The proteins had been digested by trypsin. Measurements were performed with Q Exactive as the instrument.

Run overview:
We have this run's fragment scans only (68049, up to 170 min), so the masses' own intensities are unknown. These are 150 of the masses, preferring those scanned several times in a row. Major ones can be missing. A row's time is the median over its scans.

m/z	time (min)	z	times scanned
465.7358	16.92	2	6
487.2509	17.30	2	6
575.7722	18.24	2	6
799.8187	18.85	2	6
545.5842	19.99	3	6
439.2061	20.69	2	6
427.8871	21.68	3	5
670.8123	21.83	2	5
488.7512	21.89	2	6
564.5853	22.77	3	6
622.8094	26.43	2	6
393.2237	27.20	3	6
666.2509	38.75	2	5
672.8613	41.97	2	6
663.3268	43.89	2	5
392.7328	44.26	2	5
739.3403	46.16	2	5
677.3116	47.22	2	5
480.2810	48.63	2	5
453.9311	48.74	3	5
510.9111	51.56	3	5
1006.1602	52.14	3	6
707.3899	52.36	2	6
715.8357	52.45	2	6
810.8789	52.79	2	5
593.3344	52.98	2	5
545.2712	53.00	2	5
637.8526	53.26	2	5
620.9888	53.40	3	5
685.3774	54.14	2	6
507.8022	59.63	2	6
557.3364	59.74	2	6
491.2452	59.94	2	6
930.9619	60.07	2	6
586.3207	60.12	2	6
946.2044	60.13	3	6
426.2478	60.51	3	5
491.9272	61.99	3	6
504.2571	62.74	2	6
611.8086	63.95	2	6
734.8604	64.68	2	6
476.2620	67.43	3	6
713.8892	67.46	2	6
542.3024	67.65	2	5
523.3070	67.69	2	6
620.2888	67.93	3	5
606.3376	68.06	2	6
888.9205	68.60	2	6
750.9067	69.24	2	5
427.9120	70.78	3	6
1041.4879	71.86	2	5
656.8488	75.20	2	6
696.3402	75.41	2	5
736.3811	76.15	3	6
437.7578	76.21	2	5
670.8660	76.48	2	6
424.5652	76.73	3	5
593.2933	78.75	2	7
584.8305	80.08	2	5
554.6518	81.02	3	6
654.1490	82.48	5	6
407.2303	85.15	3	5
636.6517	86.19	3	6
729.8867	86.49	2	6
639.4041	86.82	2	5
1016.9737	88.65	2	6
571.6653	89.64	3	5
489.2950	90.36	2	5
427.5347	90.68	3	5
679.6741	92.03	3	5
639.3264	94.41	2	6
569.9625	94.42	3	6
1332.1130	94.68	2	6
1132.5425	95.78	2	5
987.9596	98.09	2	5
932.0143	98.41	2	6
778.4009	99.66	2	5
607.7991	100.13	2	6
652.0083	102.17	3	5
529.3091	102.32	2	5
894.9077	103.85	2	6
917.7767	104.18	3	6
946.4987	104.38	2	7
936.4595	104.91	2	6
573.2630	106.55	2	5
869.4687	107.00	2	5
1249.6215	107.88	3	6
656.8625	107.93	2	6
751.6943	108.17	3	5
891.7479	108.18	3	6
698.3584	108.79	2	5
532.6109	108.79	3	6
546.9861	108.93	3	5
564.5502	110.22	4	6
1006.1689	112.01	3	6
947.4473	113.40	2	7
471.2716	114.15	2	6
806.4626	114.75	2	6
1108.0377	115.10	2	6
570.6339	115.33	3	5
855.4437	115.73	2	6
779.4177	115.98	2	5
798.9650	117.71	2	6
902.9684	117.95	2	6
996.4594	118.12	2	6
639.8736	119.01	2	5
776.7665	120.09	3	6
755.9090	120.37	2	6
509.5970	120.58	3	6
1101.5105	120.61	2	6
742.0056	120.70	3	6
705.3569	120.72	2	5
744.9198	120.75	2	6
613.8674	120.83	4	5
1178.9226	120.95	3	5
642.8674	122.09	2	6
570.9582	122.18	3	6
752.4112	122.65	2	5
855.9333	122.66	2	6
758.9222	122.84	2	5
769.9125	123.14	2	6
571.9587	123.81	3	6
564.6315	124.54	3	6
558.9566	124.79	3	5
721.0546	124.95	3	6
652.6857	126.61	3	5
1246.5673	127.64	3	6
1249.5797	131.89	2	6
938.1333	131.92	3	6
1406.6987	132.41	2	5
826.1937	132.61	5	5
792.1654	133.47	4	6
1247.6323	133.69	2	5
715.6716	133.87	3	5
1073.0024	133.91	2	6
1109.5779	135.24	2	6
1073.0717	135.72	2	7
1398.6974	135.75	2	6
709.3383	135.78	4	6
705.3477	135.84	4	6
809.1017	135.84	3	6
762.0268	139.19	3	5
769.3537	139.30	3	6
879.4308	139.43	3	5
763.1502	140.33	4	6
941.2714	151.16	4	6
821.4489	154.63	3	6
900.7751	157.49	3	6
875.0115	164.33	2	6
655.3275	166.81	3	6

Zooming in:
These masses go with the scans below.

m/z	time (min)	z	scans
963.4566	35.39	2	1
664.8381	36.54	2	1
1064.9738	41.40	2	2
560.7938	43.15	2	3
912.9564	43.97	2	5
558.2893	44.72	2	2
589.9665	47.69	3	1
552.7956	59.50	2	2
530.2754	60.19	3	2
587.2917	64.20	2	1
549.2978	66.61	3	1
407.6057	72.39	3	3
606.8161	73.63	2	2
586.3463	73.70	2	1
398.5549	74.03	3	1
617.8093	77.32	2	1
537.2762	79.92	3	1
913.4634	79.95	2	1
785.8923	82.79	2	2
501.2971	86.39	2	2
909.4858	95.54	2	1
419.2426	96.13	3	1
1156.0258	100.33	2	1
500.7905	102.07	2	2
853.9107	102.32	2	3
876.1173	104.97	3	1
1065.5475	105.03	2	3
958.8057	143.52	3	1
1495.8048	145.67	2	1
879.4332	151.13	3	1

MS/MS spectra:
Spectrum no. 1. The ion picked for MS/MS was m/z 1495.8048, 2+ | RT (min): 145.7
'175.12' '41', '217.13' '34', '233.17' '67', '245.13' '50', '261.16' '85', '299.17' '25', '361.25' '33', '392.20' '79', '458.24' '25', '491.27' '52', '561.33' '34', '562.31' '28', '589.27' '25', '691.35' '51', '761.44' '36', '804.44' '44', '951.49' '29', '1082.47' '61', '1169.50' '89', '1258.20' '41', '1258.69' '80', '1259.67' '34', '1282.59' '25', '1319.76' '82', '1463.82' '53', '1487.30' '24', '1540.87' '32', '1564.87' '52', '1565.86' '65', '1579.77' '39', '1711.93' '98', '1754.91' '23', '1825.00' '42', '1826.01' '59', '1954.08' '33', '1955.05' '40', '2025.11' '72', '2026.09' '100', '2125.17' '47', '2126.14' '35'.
Fragment assignments: y19 isotope at 2026.09, y16 at 1711.93, b2 at 261.16, y12 at 1319.76, internal PFF at 392.20, y19 at 2025.11, a2 at 233.17, y17 isotope at 1826.01, y14 at 1463.82, y15 at 1564.87, internal PFFV at 491.27, internal PFFVAE at 691.35, y17 at 1825.00, y7 at 761.44, y5 at 561.33, y3 at 361.25, y18 at 1954.08, internal PFFVA at 562.31, b4-H2O at 458.24, prec-NH3 2+ at 1487.30
Proposed peptide: FLSQPFFVAEIFTGSPGK[+14.0157]YVSLAETIK
Certainty: 0.35
Alternatives: none in contention

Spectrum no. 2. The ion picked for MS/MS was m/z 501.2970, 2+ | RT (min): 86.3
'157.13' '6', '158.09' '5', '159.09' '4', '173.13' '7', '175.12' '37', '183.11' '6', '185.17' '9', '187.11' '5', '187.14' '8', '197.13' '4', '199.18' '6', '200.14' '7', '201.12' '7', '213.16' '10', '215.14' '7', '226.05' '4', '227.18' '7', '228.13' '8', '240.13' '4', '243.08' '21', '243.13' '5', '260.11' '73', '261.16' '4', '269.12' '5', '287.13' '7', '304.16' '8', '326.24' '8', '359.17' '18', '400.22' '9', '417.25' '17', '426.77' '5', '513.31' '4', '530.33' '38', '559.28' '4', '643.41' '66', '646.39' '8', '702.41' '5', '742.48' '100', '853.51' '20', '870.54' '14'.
Fragment assignments: y5 at 643.41, y4 at 530.33, y1 at 175.12, y7-NH3 at 853.51, b3 at 359.17, y3 at 417.25, y7 at 870.54, y3-NH3 at 400.22, internal LN at 228.13, y2 at 304.16, internal LL at 227.18, internal LN-CO at 200.14, internal LE-CO at 215.14, y2-NH3 at 287.13, internal LL-CO at 199.18, y1-NH3 at 158.09, y7-H2O 2+ at 426.77, internal LE at 243.13, y4-NH3 at 513.31
Proposed peptide: MLNLLLER
Certainty: 0.95
Alternatives: none in contention

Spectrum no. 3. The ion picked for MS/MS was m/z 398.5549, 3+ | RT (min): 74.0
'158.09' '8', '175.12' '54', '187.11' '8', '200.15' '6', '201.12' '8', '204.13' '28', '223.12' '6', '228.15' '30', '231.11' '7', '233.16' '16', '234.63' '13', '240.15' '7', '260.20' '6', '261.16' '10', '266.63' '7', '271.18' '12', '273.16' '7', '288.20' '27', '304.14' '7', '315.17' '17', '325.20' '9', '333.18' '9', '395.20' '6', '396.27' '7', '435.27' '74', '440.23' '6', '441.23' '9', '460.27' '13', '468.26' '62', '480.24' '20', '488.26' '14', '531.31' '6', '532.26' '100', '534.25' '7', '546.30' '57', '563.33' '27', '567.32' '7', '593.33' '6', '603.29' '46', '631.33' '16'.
Fragment assignments: b4 at 532.26, y3 at 435.27, b4-CH4SO at 468.26, y4-NH3 at 546.30, y1 at 175.12, y4 at 563.33, y2 at 288.20, internal FL-CO at 233.16, b5 at 631.33, y2-NH3 at 271.18, internal FL at 261.16, y1-NH3 at 158.09, b4 2+ at 266.63, b2-CH4SO at 240.15, b2 at 304.14, b5-CH4SO at 567.32
Proposed peptide: M[+15.9949]RLDVQFLR
Certainty: 0.99
Alternatives: none in contention

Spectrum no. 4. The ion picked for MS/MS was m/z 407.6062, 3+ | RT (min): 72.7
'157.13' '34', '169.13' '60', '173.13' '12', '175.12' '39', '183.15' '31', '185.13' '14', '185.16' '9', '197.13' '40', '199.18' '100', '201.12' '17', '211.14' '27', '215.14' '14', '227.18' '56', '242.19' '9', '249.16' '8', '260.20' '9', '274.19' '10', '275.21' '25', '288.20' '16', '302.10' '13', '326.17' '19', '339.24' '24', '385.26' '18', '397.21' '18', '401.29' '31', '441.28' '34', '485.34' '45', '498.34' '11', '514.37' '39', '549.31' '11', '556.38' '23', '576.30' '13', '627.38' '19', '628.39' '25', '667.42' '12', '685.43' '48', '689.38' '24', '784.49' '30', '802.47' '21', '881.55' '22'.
Fragment assignments: a2 at 199.18, b2 at 227.18, y6 at 685.43, y4 at 485.34, y8 2+ at 441.28, y7 at 784.49, y2 at 275.21, internal PIK at 339.24, y5 at 556.38, y8 at 881.55, internal PVE at 326.17, internal PVEA at 397.21, y6-H2O at 667.42
Proposed peptide: IILPVEAPIKK
Certainty: 0.99
Alternatives: none in contention

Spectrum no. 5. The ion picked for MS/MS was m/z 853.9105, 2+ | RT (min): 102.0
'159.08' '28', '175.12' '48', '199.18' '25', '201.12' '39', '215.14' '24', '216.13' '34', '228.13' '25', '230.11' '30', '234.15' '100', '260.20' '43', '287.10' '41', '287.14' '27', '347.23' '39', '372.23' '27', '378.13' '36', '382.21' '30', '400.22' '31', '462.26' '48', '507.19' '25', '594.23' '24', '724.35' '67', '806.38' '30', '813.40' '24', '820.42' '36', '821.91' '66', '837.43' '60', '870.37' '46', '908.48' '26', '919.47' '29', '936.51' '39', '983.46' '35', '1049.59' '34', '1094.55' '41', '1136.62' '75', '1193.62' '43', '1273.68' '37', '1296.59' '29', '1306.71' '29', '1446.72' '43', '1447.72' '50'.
Fragment assignments: y2 at 234.15, y10 at 1136.62, prec-CH4SO 2+ at 821.91, y4 at 462.26, b3 at 287.10, y3 at 347.23, y11 at 1273.68, y2-H2O at 216.13, b12-CH4SO at 1296.59, b5-CH4SO at 507.19
Proposed peptide: DNGM[+15.9949]HALVIYDDLSK
Certainty: 0.90
Alternatives: none in contention

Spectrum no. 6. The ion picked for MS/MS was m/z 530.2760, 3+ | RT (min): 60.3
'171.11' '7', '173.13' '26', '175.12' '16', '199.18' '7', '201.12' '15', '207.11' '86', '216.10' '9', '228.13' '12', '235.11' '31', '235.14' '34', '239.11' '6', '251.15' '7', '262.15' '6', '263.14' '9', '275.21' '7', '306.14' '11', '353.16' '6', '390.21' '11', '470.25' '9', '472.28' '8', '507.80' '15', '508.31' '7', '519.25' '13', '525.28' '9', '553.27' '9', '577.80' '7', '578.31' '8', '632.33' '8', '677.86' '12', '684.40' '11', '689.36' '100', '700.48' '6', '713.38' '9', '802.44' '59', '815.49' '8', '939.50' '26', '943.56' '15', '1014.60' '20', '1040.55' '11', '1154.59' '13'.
Fragment assignments: y6 at 689.36, a2 at 207.11, y7 at 802.44, b2 at 235.11, internal SI-CO at 173.13, y8 at 939.50, y1 at 175.12, internal SI at 201.12, y4 at 519.25, y10 at 1154.59, y12 2+ at 677.86, internal IN at 228.13, y3 at 390.21, y9 at 1040.55, internal NT at 216.10, y8 2+ at 470.25, y13 2+ at 713.38, y5 at 632.33, y10 2+ isotope at 578.31, internal LG at 171.11, y10 2+ at 577.80, internal HL at 251.15, internal TH at 239.11, y2 at 262.15, internal NTH at 353.16
Proposed peptide: YASINTHLGIEQSR
Certainty: 0.98
Alternatives: none in contention

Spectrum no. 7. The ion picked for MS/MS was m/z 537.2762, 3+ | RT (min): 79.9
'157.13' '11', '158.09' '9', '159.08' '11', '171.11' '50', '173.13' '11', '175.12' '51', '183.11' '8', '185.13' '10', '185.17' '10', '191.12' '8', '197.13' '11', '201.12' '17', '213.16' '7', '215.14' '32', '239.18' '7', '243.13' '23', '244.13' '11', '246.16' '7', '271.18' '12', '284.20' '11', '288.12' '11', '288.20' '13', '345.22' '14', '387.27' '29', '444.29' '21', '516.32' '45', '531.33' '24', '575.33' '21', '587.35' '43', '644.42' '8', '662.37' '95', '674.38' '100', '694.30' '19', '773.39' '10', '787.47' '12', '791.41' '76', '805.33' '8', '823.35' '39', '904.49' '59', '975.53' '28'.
Fragment assignments: y6 at 674.38, y1 at 175.12, y4 at 516.32, y5 at 587.35, b7 at 823.35, y3 at 387.27, b6 at 694.30, y2 at 288.20, y7 at 787.47, y2-NH3 at 271.18, internal SAE at 288.12, b2 at 244.13, y1-NH3 at 158.09, b7-H2O at 805.33
Proposed peptide: KDFSSEEISAEVLR
Certainty: 0.99
Alternatives: none in contention

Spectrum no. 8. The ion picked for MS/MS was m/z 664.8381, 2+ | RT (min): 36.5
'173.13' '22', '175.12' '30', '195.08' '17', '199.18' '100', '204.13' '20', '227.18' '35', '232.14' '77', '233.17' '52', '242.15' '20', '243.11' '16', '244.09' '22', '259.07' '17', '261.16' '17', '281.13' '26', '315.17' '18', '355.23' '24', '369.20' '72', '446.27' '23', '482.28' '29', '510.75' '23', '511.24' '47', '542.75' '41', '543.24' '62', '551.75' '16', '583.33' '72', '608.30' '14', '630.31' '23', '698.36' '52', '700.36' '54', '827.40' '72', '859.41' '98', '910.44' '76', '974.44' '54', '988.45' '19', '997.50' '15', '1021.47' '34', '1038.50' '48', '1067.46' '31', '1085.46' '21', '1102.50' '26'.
Fragment assignments: a2 at 199.18, y2 at 232.14, y8-CH4SO at 910.44, y3 at 369.20, y7 at 827.40, y5 at 583.33, y9-NH3 2+ at 543.24, y8 at 974.44, y6 at 698.36, y9-CH4SO at 1038.50, y9-H2O 2+ at 542.75, b2 at 227.18, y1 at 175.12, y4 at 482.28, y9 at 1102.50, b3 at 355.23, y9-NH3 at 1085.46, internal LQ at 242.15, y9 2+ at 551.75, y10 2+ at 608.30
Proposed peptide: LLQM[+15.9949]EDTLHGR
Certainty: 0.99
Alternatives: none in contention

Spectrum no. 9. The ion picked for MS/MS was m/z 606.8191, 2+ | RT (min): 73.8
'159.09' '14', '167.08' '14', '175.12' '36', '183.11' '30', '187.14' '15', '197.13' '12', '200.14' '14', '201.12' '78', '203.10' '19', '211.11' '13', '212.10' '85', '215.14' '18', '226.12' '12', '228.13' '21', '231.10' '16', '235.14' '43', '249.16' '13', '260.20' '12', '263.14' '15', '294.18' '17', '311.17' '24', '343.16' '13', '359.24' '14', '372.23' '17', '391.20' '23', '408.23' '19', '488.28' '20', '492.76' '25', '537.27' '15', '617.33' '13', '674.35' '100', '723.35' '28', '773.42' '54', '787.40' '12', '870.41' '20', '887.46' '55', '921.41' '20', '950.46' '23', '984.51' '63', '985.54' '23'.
Fragment assignments: y6 at 674.35, internal PN at 212.10, a2 at 201.12, y9 at 984.51, y8 at 887.46, y7 at 773.42, y1 at 175.12, y9 2+ at 492.76, internal PNV at 311.17, y4 at 488.28, y3 at 359.24, y5 at 617.33, b2-H2O at 211.11
Proposed peptide: DIPNVGEEALR
Certainty: 0.99
Alternatives: none in contention

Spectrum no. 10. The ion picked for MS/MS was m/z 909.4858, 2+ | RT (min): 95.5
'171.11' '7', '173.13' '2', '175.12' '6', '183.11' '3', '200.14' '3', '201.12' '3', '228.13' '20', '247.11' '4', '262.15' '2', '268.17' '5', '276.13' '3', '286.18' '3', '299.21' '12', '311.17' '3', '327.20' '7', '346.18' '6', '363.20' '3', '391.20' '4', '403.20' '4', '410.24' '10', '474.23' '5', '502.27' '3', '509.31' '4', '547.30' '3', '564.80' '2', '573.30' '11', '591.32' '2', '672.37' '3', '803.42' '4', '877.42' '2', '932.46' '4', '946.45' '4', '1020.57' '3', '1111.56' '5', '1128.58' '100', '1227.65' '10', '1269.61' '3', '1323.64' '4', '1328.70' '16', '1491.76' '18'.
Fragment assignments: y9 at 1128.58, b3 at 228.13, y12 at 1491.76, y11 at 1328.70, a4 at 299.21, b6-H2O at 573.30, y10 at 1227.65, b2 at 171.11, b4 at 327.20, y1 at 175.12, y9-NH3 at 1111.56, y7 at 932.46, y6 at 803.42, internal AGVY at 391.20, internal TV at 201.12, a3 at 200.14, internal TV-H2O at 183.11, b7-H2O at 672.37, y4 at 547.30, y2 at 262.15, internal TV-CO at 173.13, y9 2+ at 564.80, b6 at 591.32
Proposed peptide: VAGVYTVPVEQQWVSR
Certainty: 0.99
Alternatives: none in contention

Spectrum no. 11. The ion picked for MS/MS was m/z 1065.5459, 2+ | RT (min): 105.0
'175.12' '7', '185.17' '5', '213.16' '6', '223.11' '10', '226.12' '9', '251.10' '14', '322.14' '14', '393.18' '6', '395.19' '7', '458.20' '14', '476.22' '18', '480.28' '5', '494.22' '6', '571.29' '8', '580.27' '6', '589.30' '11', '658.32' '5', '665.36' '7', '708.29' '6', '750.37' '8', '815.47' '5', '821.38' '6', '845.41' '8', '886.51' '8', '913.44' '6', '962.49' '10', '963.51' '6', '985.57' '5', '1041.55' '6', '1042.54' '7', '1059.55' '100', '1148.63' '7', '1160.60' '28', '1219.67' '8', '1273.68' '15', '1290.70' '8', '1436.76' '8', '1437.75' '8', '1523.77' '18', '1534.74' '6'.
Fragment assignments: y10 at 1059.55, y11 at 1160.60, b5-H2O at 476.22, y14 at 1523.77, y12 at 1273.68, b2 at 251.10, b3 at 322.14, b6-H2O at 589.30, y9 at 962.49, a2 at 223.11, y13 at 1436.76, y10-NH3 at 1042.54, y6 at 665.36, internal PPAE at 395.19, y10-H2O at 1041.55, b5 at 494.22, b4 at 393.18, internal PPAENA at 580.27, y4 at 480.28
Proposed peptide: SYAATISYLTPPAENAGLYK
Certainty: 0.99
Alternatives: none in contention

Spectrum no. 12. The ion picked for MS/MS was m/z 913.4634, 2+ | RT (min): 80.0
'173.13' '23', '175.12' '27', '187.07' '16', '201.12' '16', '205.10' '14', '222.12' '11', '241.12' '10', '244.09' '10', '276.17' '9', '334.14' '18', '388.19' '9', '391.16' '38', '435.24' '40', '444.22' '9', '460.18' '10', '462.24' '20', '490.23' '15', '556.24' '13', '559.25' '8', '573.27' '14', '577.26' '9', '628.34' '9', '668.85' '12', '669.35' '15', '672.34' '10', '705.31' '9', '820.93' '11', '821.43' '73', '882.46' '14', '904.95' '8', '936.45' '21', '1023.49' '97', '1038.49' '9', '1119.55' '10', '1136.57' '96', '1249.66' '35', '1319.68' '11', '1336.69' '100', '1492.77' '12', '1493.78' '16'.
Fragment assignments: -
Proposed peptide: none found

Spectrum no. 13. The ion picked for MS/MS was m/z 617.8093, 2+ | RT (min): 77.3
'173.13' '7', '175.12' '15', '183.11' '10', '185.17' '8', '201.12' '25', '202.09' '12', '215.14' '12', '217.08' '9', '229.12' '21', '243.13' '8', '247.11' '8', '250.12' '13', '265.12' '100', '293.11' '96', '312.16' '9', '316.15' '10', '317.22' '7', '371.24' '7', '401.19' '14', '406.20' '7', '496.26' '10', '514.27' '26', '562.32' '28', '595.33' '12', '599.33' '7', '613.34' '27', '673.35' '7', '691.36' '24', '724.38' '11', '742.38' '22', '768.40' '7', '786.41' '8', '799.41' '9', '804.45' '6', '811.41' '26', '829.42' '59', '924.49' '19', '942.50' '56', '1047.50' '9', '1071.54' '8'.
Fragment assignments: y6 at 562.32, a2 at 201.12, y7 at 691.36, b2 at 229.12, b3 at 316.15, y7-H2O at 673.35, y3 at 317.22, y8 at 804.45
Proposed peptide: IDSDLEGSTGLK
Certainty: 0.99
Alternatives: none in contention

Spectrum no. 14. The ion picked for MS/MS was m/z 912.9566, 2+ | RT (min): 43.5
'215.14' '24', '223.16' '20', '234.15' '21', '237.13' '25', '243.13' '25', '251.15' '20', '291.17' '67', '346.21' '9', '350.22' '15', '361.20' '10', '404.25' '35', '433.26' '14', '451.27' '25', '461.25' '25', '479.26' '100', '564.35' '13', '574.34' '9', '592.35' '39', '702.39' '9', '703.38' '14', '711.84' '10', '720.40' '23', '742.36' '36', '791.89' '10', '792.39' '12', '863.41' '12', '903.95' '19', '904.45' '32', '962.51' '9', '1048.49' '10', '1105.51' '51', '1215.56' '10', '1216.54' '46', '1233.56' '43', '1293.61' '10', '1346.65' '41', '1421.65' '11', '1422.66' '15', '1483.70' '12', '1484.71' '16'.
Fragment assignments: y3 at 291.17, y11 at 1105.51, y12-NH3 at 1216.54, y12 at 1233.56, b5 at 592.35, y4 at 404.25, prec-H2O 2+ isotope at 904.45, b2 at 243.13, internal HV at 237.13, a2 at 215.14, b6 at 720.40, y2 at 234.15, internal LH at 251.15, internal LH-CO at 223.16, prec-H2O 2+ at 903.95, internal LHV at 350.22, b13 isotope at 1422.66, a5 at 564.35, y8 at 863.41, y15 2+ isotope at 792.39, b13 at 1421.65, b12 at 1293.61, y12-H2O at 1215.56, y10 at 1048.49, y15 2+ at 791.89, b6-H2O at 702.39, b9 at 962.51, b5-H2O at 574.34
Proposed peptide: EILHVQGGQC[+57.0215]GNQIGSK
Certainty: 0.99
Alternatives: none in contention

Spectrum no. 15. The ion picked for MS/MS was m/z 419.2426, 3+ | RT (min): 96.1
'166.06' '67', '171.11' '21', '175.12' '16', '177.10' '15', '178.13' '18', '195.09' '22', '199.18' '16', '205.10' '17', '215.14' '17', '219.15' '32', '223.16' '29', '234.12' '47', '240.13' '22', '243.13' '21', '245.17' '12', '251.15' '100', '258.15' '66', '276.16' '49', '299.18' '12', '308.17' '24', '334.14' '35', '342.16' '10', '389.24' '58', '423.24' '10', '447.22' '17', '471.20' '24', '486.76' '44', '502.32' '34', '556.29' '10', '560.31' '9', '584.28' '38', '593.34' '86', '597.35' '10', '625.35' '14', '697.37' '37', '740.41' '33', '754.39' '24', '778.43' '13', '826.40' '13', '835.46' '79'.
Fragment assignments: y7 at 835.46, y2-H2O at 258.15, y3 at 389.24, y2 at 276.16, y8 2+ at 486.76, internal GFE at 334.14, y4 at 502.32, internal IHG at 308.17, internal HGFE at 471.20, b7 at 754.39, b2 at 171.11, internal GFEL at 447.22, b6 at 625.35, y6 at 778.43, internal HGF at 342.16, a6 at 597.35
Proposed peptide: GIIHGFELLEK
Certainty: 0.99
Alternatives: none in contention

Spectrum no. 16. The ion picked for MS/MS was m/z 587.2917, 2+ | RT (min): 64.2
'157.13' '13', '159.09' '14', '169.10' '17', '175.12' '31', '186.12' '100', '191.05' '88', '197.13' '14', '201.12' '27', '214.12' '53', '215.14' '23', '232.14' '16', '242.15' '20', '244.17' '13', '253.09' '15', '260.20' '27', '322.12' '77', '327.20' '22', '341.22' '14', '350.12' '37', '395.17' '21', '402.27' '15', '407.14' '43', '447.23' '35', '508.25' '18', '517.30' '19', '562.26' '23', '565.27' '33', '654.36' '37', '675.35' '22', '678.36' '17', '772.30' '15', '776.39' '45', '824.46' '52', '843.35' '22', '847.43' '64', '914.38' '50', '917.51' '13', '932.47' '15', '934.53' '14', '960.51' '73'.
Fragment assignments: a2 at 322.12, y8 at 824.46, b8 at 914.38, b3 at 407.14, y6 at 654.36, b2 at 350.12, y2 at 260.20, b7 at 843.35, internal HDAA at 395.17, y5 at 517.30, b6 at 772.30, y4 at 402.27, Imm-W at 159.09
Proposed peptide: MW[+31.9898]GLHDAAIK
Certainty: 0.50
Alternatives: M[+31.9898]WGLHDAAIK, probability 0.40

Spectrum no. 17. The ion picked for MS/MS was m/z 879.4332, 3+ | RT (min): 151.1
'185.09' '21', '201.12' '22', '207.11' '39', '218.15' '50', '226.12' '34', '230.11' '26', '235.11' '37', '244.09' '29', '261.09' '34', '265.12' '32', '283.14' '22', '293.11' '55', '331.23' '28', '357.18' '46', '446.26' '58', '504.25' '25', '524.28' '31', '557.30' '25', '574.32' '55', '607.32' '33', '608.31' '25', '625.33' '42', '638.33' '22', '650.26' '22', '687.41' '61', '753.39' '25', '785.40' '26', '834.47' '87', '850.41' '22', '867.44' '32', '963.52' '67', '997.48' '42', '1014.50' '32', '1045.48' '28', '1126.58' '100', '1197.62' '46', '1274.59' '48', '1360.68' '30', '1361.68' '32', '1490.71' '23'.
Fragment assignments: y9 at 1126.58, y7 at 834.47, y8 at 963.52, y6 at 687.41, y4 at 446.26, y5 at 574.32, internal EY at 293.11, y2 at 218.15, y10 at 1197.62, internal LQD at 357.18, b9-H2O at 997.48, internal YA-CO at 207.11, internal YA at 235.11, internal ME at 261.09, y11 isotope at 1361.68, internal EY-CO at 265.12, y11 at 1360.68, internal QD at 244.09, y3 at 331.23, b2 at 230.11, y5-NH3 at 557.30, internal FLQD at 504.25, y2-NH3 at 201.12, b8-H2O at 850.41
Proposed peptide: QTPEGLQNFMEYAYEFLQDIAK with an M+1 precursor
Certainty: 0.99
Alternatives: none in contention

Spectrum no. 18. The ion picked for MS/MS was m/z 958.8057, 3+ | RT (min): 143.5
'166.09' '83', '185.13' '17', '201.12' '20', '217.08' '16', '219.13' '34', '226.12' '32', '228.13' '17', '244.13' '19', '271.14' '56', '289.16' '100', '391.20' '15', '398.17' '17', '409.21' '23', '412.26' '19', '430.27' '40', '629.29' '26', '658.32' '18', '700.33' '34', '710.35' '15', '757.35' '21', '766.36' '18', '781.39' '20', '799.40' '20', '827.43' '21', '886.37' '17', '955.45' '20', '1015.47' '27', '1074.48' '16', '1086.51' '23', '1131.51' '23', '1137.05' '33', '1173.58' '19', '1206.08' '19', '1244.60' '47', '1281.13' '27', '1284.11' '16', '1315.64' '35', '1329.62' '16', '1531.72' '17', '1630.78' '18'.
Fragment assignments: b12 at 1244.60, b4 at 430.27, b13 at 1315.64, y2 at 219.13, b11 at 1131.51, b15-H2O 2+ at 757.35, b8 at 827.43, y2-H2O at 201.12, b23 2+ at 1206.08, b4-H2O at 412.26, y11 at 1173.58, b13 2+ at 658.32, b15 2+ at 766.36, b16 at 1630.78, internal VAG at 228.13, b15 at 1531.72, internal PQGD at 398.17, b10 at 1074.48, b25-H2O 2+ at 1284.11, internal FDK at 391.20
Proposed peptide: KLSTPQGDC[+57.0215]SGLASEVAGYFDKVSSALS
Certainty: 0.90
Alternatives: none in contention

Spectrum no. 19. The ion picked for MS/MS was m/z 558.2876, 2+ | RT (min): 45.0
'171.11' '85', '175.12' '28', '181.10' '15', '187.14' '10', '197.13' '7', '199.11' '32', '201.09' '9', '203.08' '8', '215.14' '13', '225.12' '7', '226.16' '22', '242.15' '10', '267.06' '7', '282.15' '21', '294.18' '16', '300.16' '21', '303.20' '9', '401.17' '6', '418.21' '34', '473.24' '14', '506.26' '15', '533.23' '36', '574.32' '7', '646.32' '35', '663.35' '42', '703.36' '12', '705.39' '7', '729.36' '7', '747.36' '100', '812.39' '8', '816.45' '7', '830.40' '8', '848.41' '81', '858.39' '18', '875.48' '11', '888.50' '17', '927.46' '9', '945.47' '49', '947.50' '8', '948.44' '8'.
Fragment assignments: y6 at 747.36, b2 at 171.11, y7 at 848.41, y8 at 945.47, y4 at 533.23, y5 at 646.32, y3 at 418.21, internal PT at 199.11, y1 at 175.12, internal PTT at 300.16, internal PTT-H2O at 282.15, internal PT-H2O at 181.10, y8 2+ at 473.24, internal TL at 215.14, internal TL-CO at 187.14, y8-H2O at 927.46, y7-H2O at 830.40, y6-H2O at 729.36, internal TL-H2O at 197.13
Proposed peptide: GIPTTLDNER
Certainty: 0.99
Alternatives: none in contention

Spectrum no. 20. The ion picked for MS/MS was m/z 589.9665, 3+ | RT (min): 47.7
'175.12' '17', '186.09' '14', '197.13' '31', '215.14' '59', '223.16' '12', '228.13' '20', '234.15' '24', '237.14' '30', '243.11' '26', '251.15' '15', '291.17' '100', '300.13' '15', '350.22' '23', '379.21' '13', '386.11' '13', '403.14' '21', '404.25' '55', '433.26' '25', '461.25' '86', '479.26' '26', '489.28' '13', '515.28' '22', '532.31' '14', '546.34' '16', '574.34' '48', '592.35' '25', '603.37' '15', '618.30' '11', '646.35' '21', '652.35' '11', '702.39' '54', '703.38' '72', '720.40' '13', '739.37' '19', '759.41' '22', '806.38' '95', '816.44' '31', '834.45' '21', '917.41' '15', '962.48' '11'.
Against scan 14, the neutral mass is about 57.02 Da lighter. The peaks in common include that scan's b5, b6, y2, y3 and y4. Shifted by that mass: scan 14's y8 to 806.38.
Fragment assignments: y3 at 291.17, y8 at 806.38, y7 at 703.38, a2 at 215.14, y4 at 404.25, b6-H2O at 702.39, b5-H2O at 574.34, b8-H2O at 816.44, internal HV at 237.14, internal NQ at 243.11, b5 at 592.35, y2 at 234.15, internal LHV at 350.22, b7-H2O at 759.41, y5-NH3 at 515.28, internal QCGN at 403.14, b8 at 834.45, y6 at 646.35, internal VQ at 228.13, b14 2+ at 739.37, y9-NH3 at 917.41, internal GNQ at 300.13, internal LH at 251.15, y5 at 532.31, internal QG at 186.09, b6 at 720.40, internal LH-CO at 223.16
Proposed peptide: EILHVQGGQCGNQIGSK
Certainty: 0.99
Alternatives: none in contention

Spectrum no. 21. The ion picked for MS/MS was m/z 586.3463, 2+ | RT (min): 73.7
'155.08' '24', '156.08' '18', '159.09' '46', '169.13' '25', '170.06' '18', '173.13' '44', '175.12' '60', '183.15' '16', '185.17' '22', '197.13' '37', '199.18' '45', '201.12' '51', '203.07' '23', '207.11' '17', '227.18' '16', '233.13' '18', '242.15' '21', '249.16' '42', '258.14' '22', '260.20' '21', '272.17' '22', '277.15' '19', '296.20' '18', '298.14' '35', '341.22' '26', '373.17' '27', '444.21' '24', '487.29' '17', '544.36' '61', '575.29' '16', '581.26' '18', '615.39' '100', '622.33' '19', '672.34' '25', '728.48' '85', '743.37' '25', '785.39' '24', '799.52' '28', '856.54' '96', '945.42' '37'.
Fragment assignments: y6 at 615.39, y9 at 856.54, y7 at 728.48, y5 at 544.36, b3-H2O at 298.14, y8 at 799.52, b4 at 373.17, b5 at 444.21, b2 at 203.07, internal SLG at 258.14, internal LGA at 242.15
Proposed peptide: DSLGALAGAIRK
Certainty: 0.99
Alternatives: none in contention

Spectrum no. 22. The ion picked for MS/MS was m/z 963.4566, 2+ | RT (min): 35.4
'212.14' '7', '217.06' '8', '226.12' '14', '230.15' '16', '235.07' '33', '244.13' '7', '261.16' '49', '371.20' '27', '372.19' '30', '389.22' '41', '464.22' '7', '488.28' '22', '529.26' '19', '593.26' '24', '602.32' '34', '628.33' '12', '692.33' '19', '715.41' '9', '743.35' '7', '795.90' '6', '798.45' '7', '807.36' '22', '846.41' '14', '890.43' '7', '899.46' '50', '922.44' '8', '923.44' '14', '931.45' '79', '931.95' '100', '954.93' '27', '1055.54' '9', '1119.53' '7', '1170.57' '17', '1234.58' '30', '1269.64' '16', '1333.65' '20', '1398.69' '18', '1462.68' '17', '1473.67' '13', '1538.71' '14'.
Fragment assignments: prec-CH4SO 2+ isotope at 931.95, prec-CH4SO 2+ at 931.45, y2 at 261.16, y3 at 389.22, y5 at 602.32, b2 at 235.07, y3-NH3 at 372.19, y10 at 1234.58, prec-NH3 2+ at 954.93, y3-H2O at 371.20, b5 at 593.26, b7 at 807.36, y4 at 488.28, y11 at 1333.65, b5-CH4SO at 529.26, b6 at 692.33, y12-CH4SO at 1398.69, y10-CH4SO at 1170.57, y12 at 1462.68, y11-CH4SO at 1269.64, internal TK at 230.15, y14 2+ at 846.41, b6-CH4SO at 628.33, y6 at 715.41, y9-CH4SO at 1055.54, b2-H2O at 217.06, b7-CH4SO at 743.35, b4 at 464.22, y9 at 1119.53, internal TK-H2O at 212.14, y2-NH3 at 244.13, y7-CH4SO at 798.45, y13 2+ at 795.90
Proposed peptide: M[+15.9949]STKEVDEQM[+15.9949]LNVQNK
Certainty: 0.75
Alternatives: M[+15.9949]STKEVDEQM[+15.9949]INVQNK, probability 0.25

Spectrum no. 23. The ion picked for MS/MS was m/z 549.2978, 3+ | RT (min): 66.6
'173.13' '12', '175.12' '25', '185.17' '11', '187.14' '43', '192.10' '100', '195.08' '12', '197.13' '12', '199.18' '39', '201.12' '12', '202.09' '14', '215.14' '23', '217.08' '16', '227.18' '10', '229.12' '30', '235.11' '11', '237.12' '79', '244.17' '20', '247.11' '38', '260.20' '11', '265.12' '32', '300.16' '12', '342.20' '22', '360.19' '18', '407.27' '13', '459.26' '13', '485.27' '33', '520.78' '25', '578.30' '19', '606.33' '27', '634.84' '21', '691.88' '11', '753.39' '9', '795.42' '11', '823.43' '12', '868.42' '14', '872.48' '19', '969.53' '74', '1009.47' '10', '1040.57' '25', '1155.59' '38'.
Fragment assignments: a2 at 237.12, y8 at 969.53, internal TI-CO at 187.14, internal II-CO at 199.18, y10 at 1155.59, b2-H2O at 247.11, y8 2+ at 485.27, b2 at 265.12, internal ID at 229.12, y9 2+ at 520.78, y9 at 1040.57, internal TI at 215.14, internal IID at 342.20, y11 2+ at 634.84, y10 2+ at 578.30, y7 at 872.48, b3-H2O at 360.19, y3 at 407.27, internal IDA at 300.16, internal ID-CO at 201.12, internal TI-H2O at 197.13, y2 at 260.20, internal II at 227.18
Proposed peptide: YTIIDAPGHRDFIK
Certainty: 0.99
Alternatives: none in contention

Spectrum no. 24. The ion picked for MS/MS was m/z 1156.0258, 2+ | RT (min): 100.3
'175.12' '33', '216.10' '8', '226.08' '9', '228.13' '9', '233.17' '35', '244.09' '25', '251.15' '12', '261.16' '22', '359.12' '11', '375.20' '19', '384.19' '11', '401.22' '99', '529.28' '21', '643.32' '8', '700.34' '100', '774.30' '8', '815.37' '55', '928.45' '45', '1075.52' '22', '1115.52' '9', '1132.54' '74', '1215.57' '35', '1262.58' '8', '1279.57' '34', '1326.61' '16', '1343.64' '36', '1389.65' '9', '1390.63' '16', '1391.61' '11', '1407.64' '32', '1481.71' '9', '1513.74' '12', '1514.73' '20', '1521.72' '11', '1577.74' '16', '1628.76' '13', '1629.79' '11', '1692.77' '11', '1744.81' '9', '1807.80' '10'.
Fragment assignments: y10 at 1132.54, y12-CH4SO at 1343.64, y11-CH4SO at 1215.57, a2 at 233.17, y11 at 1279.57, y1 at 175.12, y12 at 1407.64, b2 at 261.16, b3 at 375.20, y14 at 1577.74, y15-CH4SO at 1628.76, y14-CH4SO at 1513.74, internal NED at 359.12, y15 at 1692.77, y16 at 1807.80, y10-NH3 at 1115.52
Proposed peptide: FLNEDDGLQM[+15.9949]AFLDGNQPDR
Certainty: 0.90
Alternatives: none in contention

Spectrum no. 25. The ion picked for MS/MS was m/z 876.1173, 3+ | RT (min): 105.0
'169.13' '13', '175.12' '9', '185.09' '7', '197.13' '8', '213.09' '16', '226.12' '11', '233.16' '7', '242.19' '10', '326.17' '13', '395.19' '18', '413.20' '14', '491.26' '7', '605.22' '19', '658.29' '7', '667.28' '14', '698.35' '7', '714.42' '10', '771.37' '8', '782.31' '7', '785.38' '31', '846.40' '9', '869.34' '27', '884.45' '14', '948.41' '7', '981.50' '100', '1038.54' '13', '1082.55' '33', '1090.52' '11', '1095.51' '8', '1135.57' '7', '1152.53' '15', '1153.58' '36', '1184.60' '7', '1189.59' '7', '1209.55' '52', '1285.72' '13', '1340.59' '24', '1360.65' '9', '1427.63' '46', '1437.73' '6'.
Fragment assignments: y9 at 981.50, y11 at 1153.58, y10 at 1082.55, y7 at 785.38, internal PYNDD at 605.22, internal DP at 213.09, y8 at 884.45, internal PV-CO at 169.13, b9 at 1090.52, b2 at 242.19, y1 at 175.12, b7 at 846.40, b12 at 1360.65, internal PV at 197.13, y6 at 698.35, internal DP-CO at 185.09, y11-H2O at 1135.57, y9 2+ at 491.26, b10 at 1189.59, y14 at 1437.73
Proposed peptide: IKPYNDDPFVGNLATPVSTSSFTR
Certainty: 0.99
Alternatives: none in contention

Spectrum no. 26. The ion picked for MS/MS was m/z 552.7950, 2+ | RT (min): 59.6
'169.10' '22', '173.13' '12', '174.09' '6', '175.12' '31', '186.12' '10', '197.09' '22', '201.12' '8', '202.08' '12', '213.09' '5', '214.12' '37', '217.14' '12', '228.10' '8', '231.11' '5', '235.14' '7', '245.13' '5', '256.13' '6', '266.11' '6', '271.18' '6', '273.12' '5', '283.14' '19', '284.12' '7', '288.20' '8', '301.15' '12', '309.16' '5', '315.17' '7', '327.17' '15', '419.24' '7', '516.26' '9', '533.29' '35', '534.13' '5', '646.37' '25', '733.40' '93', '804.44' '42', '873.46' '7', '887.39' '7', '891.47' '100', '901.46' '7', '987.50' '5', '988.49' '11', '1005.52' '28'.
Fragment assignments: y8 at 891.47, y6 at 733.40, y7 at 804.44, b2 at 214.12, y4 at 533.29, y1 at 175.12, y9 at 1005.52, y5 at 646.37, b2-NH3 at 197.09, b3-H2O at 283.14, internal ML-CO at 217.14, b3 at 301.15, internal SI-CO at 173.13, internal NS at 202.08, y9-NH3 at 988.49, a2 at 186.12, y4-NH3 at 516.26, internal SI at 201.12, y2 at 288.20, internal SIN at 315.17, y3 at 419.24, y8-H2O at 873.46, b3-NH3 at 284.12, y2-NH3 at 271.18, internal NS-CO at 174.09, internal ML at 245.13, internal NSA at 273.12, y9-H2O at 987.50
Proposed peptide: VNSASINMLR
Certainty: 0.99
Alternatives: none in contention

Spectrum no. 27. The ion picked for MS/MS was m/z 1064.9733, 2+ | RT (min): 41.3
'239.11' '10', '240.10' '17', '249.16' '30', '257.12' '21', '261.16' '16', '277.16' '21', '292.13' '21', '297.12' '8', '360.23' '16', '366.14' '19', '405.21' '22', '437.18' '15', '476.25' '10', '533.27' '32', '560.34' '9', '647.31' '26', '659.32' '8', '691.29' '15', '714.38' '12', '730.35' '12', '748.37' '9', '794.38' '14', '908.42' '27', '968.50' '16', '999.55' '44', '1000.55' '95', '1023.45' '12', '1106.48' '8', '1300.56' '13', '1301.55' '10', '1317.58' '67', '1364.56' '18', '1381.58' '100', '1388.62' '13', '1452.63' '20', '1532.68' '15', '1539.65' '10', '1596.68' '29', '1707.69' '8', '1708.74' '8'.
Fragment assignments: b4 at 533.27, a2 at 249.16, y15 at 1596.68, b3 at 405.21, b2 at 277.16, y13 at 1452.63, y14 at 1539.65, b6-H2O at 659.32, y16-NH3 at 1707.69
Proposed peptide: IYQQGSGVDPSMFSQNNEQ
Certainty: 0.80
Alternatives: none in contention

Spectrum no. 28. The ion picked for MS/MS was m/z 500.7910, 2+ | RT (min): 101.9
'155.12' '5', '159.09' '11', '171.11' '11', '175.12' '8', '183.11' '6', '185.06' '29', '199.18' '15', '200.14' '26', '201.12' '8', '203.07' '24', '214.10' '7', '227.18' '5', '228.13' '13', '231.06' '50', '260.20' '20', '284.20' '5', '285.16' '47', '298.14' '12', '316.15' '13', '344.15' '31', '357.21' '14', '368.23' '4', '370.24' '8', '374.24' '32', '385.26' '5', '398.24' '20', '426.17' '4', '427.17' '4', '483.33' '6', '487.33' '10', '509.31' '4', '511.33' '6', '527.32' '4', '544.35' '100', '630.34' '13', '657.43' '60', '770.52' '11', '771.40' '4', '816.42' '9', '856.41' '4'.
Fragment assignments: y5 at 544.35, y6 at 657.43, b2 at 231.06, internal GIN at 285.16, y3 at 374.24, b3 at 344.15, internal IN-CO at 200.14, a2 at 203.07, internal LGIN at 398.24, y2 at 260.20, internal LL-CO at 199.18, y3-NH3 at 357.21, a3 at 316.15, internal IN at 228.13, internal LG at 171.11, y7 at 770.52, y4 at 487.33, internal LL at 227.18, internal LLG at 284.20, y5-NH3 at 527.32
Proposed peptide: DDLLGINLK
Certainty: 0.70
Alternatives: DDLIGINLK, probability 0.30

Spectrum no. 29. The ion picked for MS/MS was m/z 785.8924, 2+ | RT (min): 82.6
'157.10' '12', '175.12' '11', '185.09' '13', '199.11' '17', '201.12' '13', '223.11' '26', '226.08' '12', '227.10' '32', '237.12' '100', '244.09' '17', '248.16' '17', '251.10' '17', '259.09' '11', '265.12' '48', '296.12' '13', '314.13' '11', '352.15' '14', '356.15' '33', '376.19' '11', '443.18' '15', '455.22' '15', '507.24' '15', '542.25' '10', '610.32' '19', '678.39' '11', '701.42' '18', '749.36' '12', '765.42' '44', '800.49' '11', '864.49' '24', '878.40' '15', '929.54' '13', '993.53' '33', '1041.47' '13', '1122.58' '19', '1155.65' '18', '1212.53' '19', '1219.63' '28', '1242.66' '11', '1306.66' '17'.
Fragment assignments: a2 at 237.12, b2 at 265.12, y7 at 765.42, internal PEE at 356.15, y9 at 993.53, internal PE at 227.10, y11 at 1219.63, internal YS-CO at 223.11, y8 at 864.49, y11 2+ at 610.32, y10 at 1122.58, y7-CH4SO at 701.42, y2 at 248.16, internal PE-CO at 199.11, y12 at 1306.66, internal YS at 251.10, internal SPEE at 443.18, internal PEEV at 455.22, b3 at 352.15, internal SP at 185.09, internal SPE-H2O at 296.12, y9-CH4SO at 929.54, internal SP-CO at 157.10, internal SPE at 314.13, y6 at 678.39, internal EE at 259.09, y8-CH4SO at 800.49, y12-CH4SO at 1242.66, internal PEEVS at 542.25
Proposed peptide: TYSPEEVSAM[+15.9949]VLTK
Certainty: 0.99
Alternatives: none in contention

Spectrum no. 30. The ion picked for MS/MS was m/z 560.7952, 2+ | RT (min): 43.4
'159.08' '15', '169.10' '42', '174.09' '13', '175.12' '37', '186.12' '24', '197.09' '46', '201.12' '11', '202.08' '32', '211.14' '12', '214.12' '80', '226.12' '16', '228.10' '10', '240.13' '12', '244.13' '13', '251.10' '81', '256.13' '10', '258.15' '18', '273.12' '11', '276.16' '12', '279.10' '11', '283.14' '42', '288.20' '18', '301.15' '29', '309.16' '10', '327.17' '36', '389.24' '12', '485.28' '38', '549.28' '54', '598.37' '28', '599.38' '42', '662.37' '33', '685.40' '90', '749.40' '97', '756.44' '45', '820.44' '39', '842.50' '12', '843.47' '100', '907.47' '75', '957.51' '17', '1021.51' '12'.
Relative to scan 26, the neutral mass is about 16.00 Da heavier. The peaks in common include scan 26's b2, b3, y1 and y2. Shifted by that mass: that scan's y4 to 549.28, y5 to 662.37, y6 to 749.40, y7 to 820.44, y8 to 907.47.
Fragment assignments: y8-CH4SO at 843.47, y6 at 749.40, y6-CH4SO at 685.40, b2 at 214.12, y8 at 907.47, y4 at 549.28, b2-NH3 at 197.09, y7-CH4SO at 756.44, b3-H2O at 283.14, y7 at 820.44, y4-CH4SO at 485.28, y1 at 175.12, y5 at 662.37, internal NS at 202.08, b3 at 301.15, y5-CH4SO at 598.37, a2 at 186.12, y2 at 288.20, y9-CH4SO at 957.51, internal SA at 159.08, internal NS-CO at 174.09, y9 at 1021.51, internal SI at 201.12, internal NSA at 273.12
Proposed peptide: VNSASINM[+15.9949]LR
Certainty: 0.99
Alternatives: none in contention

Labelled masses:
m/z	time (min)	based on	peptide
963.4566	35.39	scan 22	M[+15.9949]STKEVDEQM[+15.9949]LNVQNK (I or L uncertain)
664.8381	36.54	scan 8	LLQM[+15.9949]EDTLHGR
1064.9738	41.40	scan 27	IYQQGSGVDPSMFSQNNEQ (uncertain)
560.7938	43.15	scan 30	VNSASINM[+15.9949]LR
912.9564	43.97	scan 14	EILHVQGGQC[+57.0215]GNQIGSK
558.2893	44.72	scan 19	GIPTTLDNER
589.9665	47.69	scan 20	EILHVQGGQCGNQIGSK
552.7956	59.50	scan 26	VNSASINMLR
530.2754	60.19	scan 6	YASINTHLGIEQSR
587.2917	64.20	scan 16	MW[+31.9898]GLHDAAIK (site uncertain)
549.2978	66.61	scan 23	YTIIDAPGHRDFIK
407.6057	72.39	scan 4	IILPVEAPIKK
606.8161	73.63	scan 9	DIPNVGEEALR
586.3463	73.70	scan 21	DSLGALAGAIRK
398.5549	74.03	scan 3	M[+15.9949]RLDVQFLR
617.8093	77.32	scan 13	IDSDLEGSTGLK
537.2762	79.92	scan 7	KDFSSEEISAEVLR
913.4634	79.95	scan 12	unknown
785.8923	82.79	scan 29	TYSPEEVSAM[+15.9949]VLTK
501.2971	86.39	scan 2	MLNLLLER
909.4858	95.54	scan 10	VAGVYTVPVEQQWVSR
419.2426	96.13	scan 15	GIIHGFELLEK
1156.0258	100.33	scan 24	FLNEDDGLQM[+15.9949]AFLDGNQPDR
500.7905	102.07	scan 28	DDLLGINLK (I or L uncertain)
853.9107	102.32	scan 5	DNGM[+15.9949]HALVIYDDLSK
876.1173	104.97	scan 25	IKPYNDDPFVGNLATPVSTSSFTR
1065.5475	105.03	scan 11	SYAATISYLTPPAENAGLYK
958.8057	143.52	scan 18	KLSTPQGDC[+57.0215]SGLASEVAGYFDKVSSALS
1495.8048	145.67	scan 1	FLSQPFFVAEIFTGSPGK[+14.0157]YVSLAETIK (only a guess)
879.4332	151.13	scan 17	QTPEGLQNFMEYAYEFLQDIAK with an M+1 precursor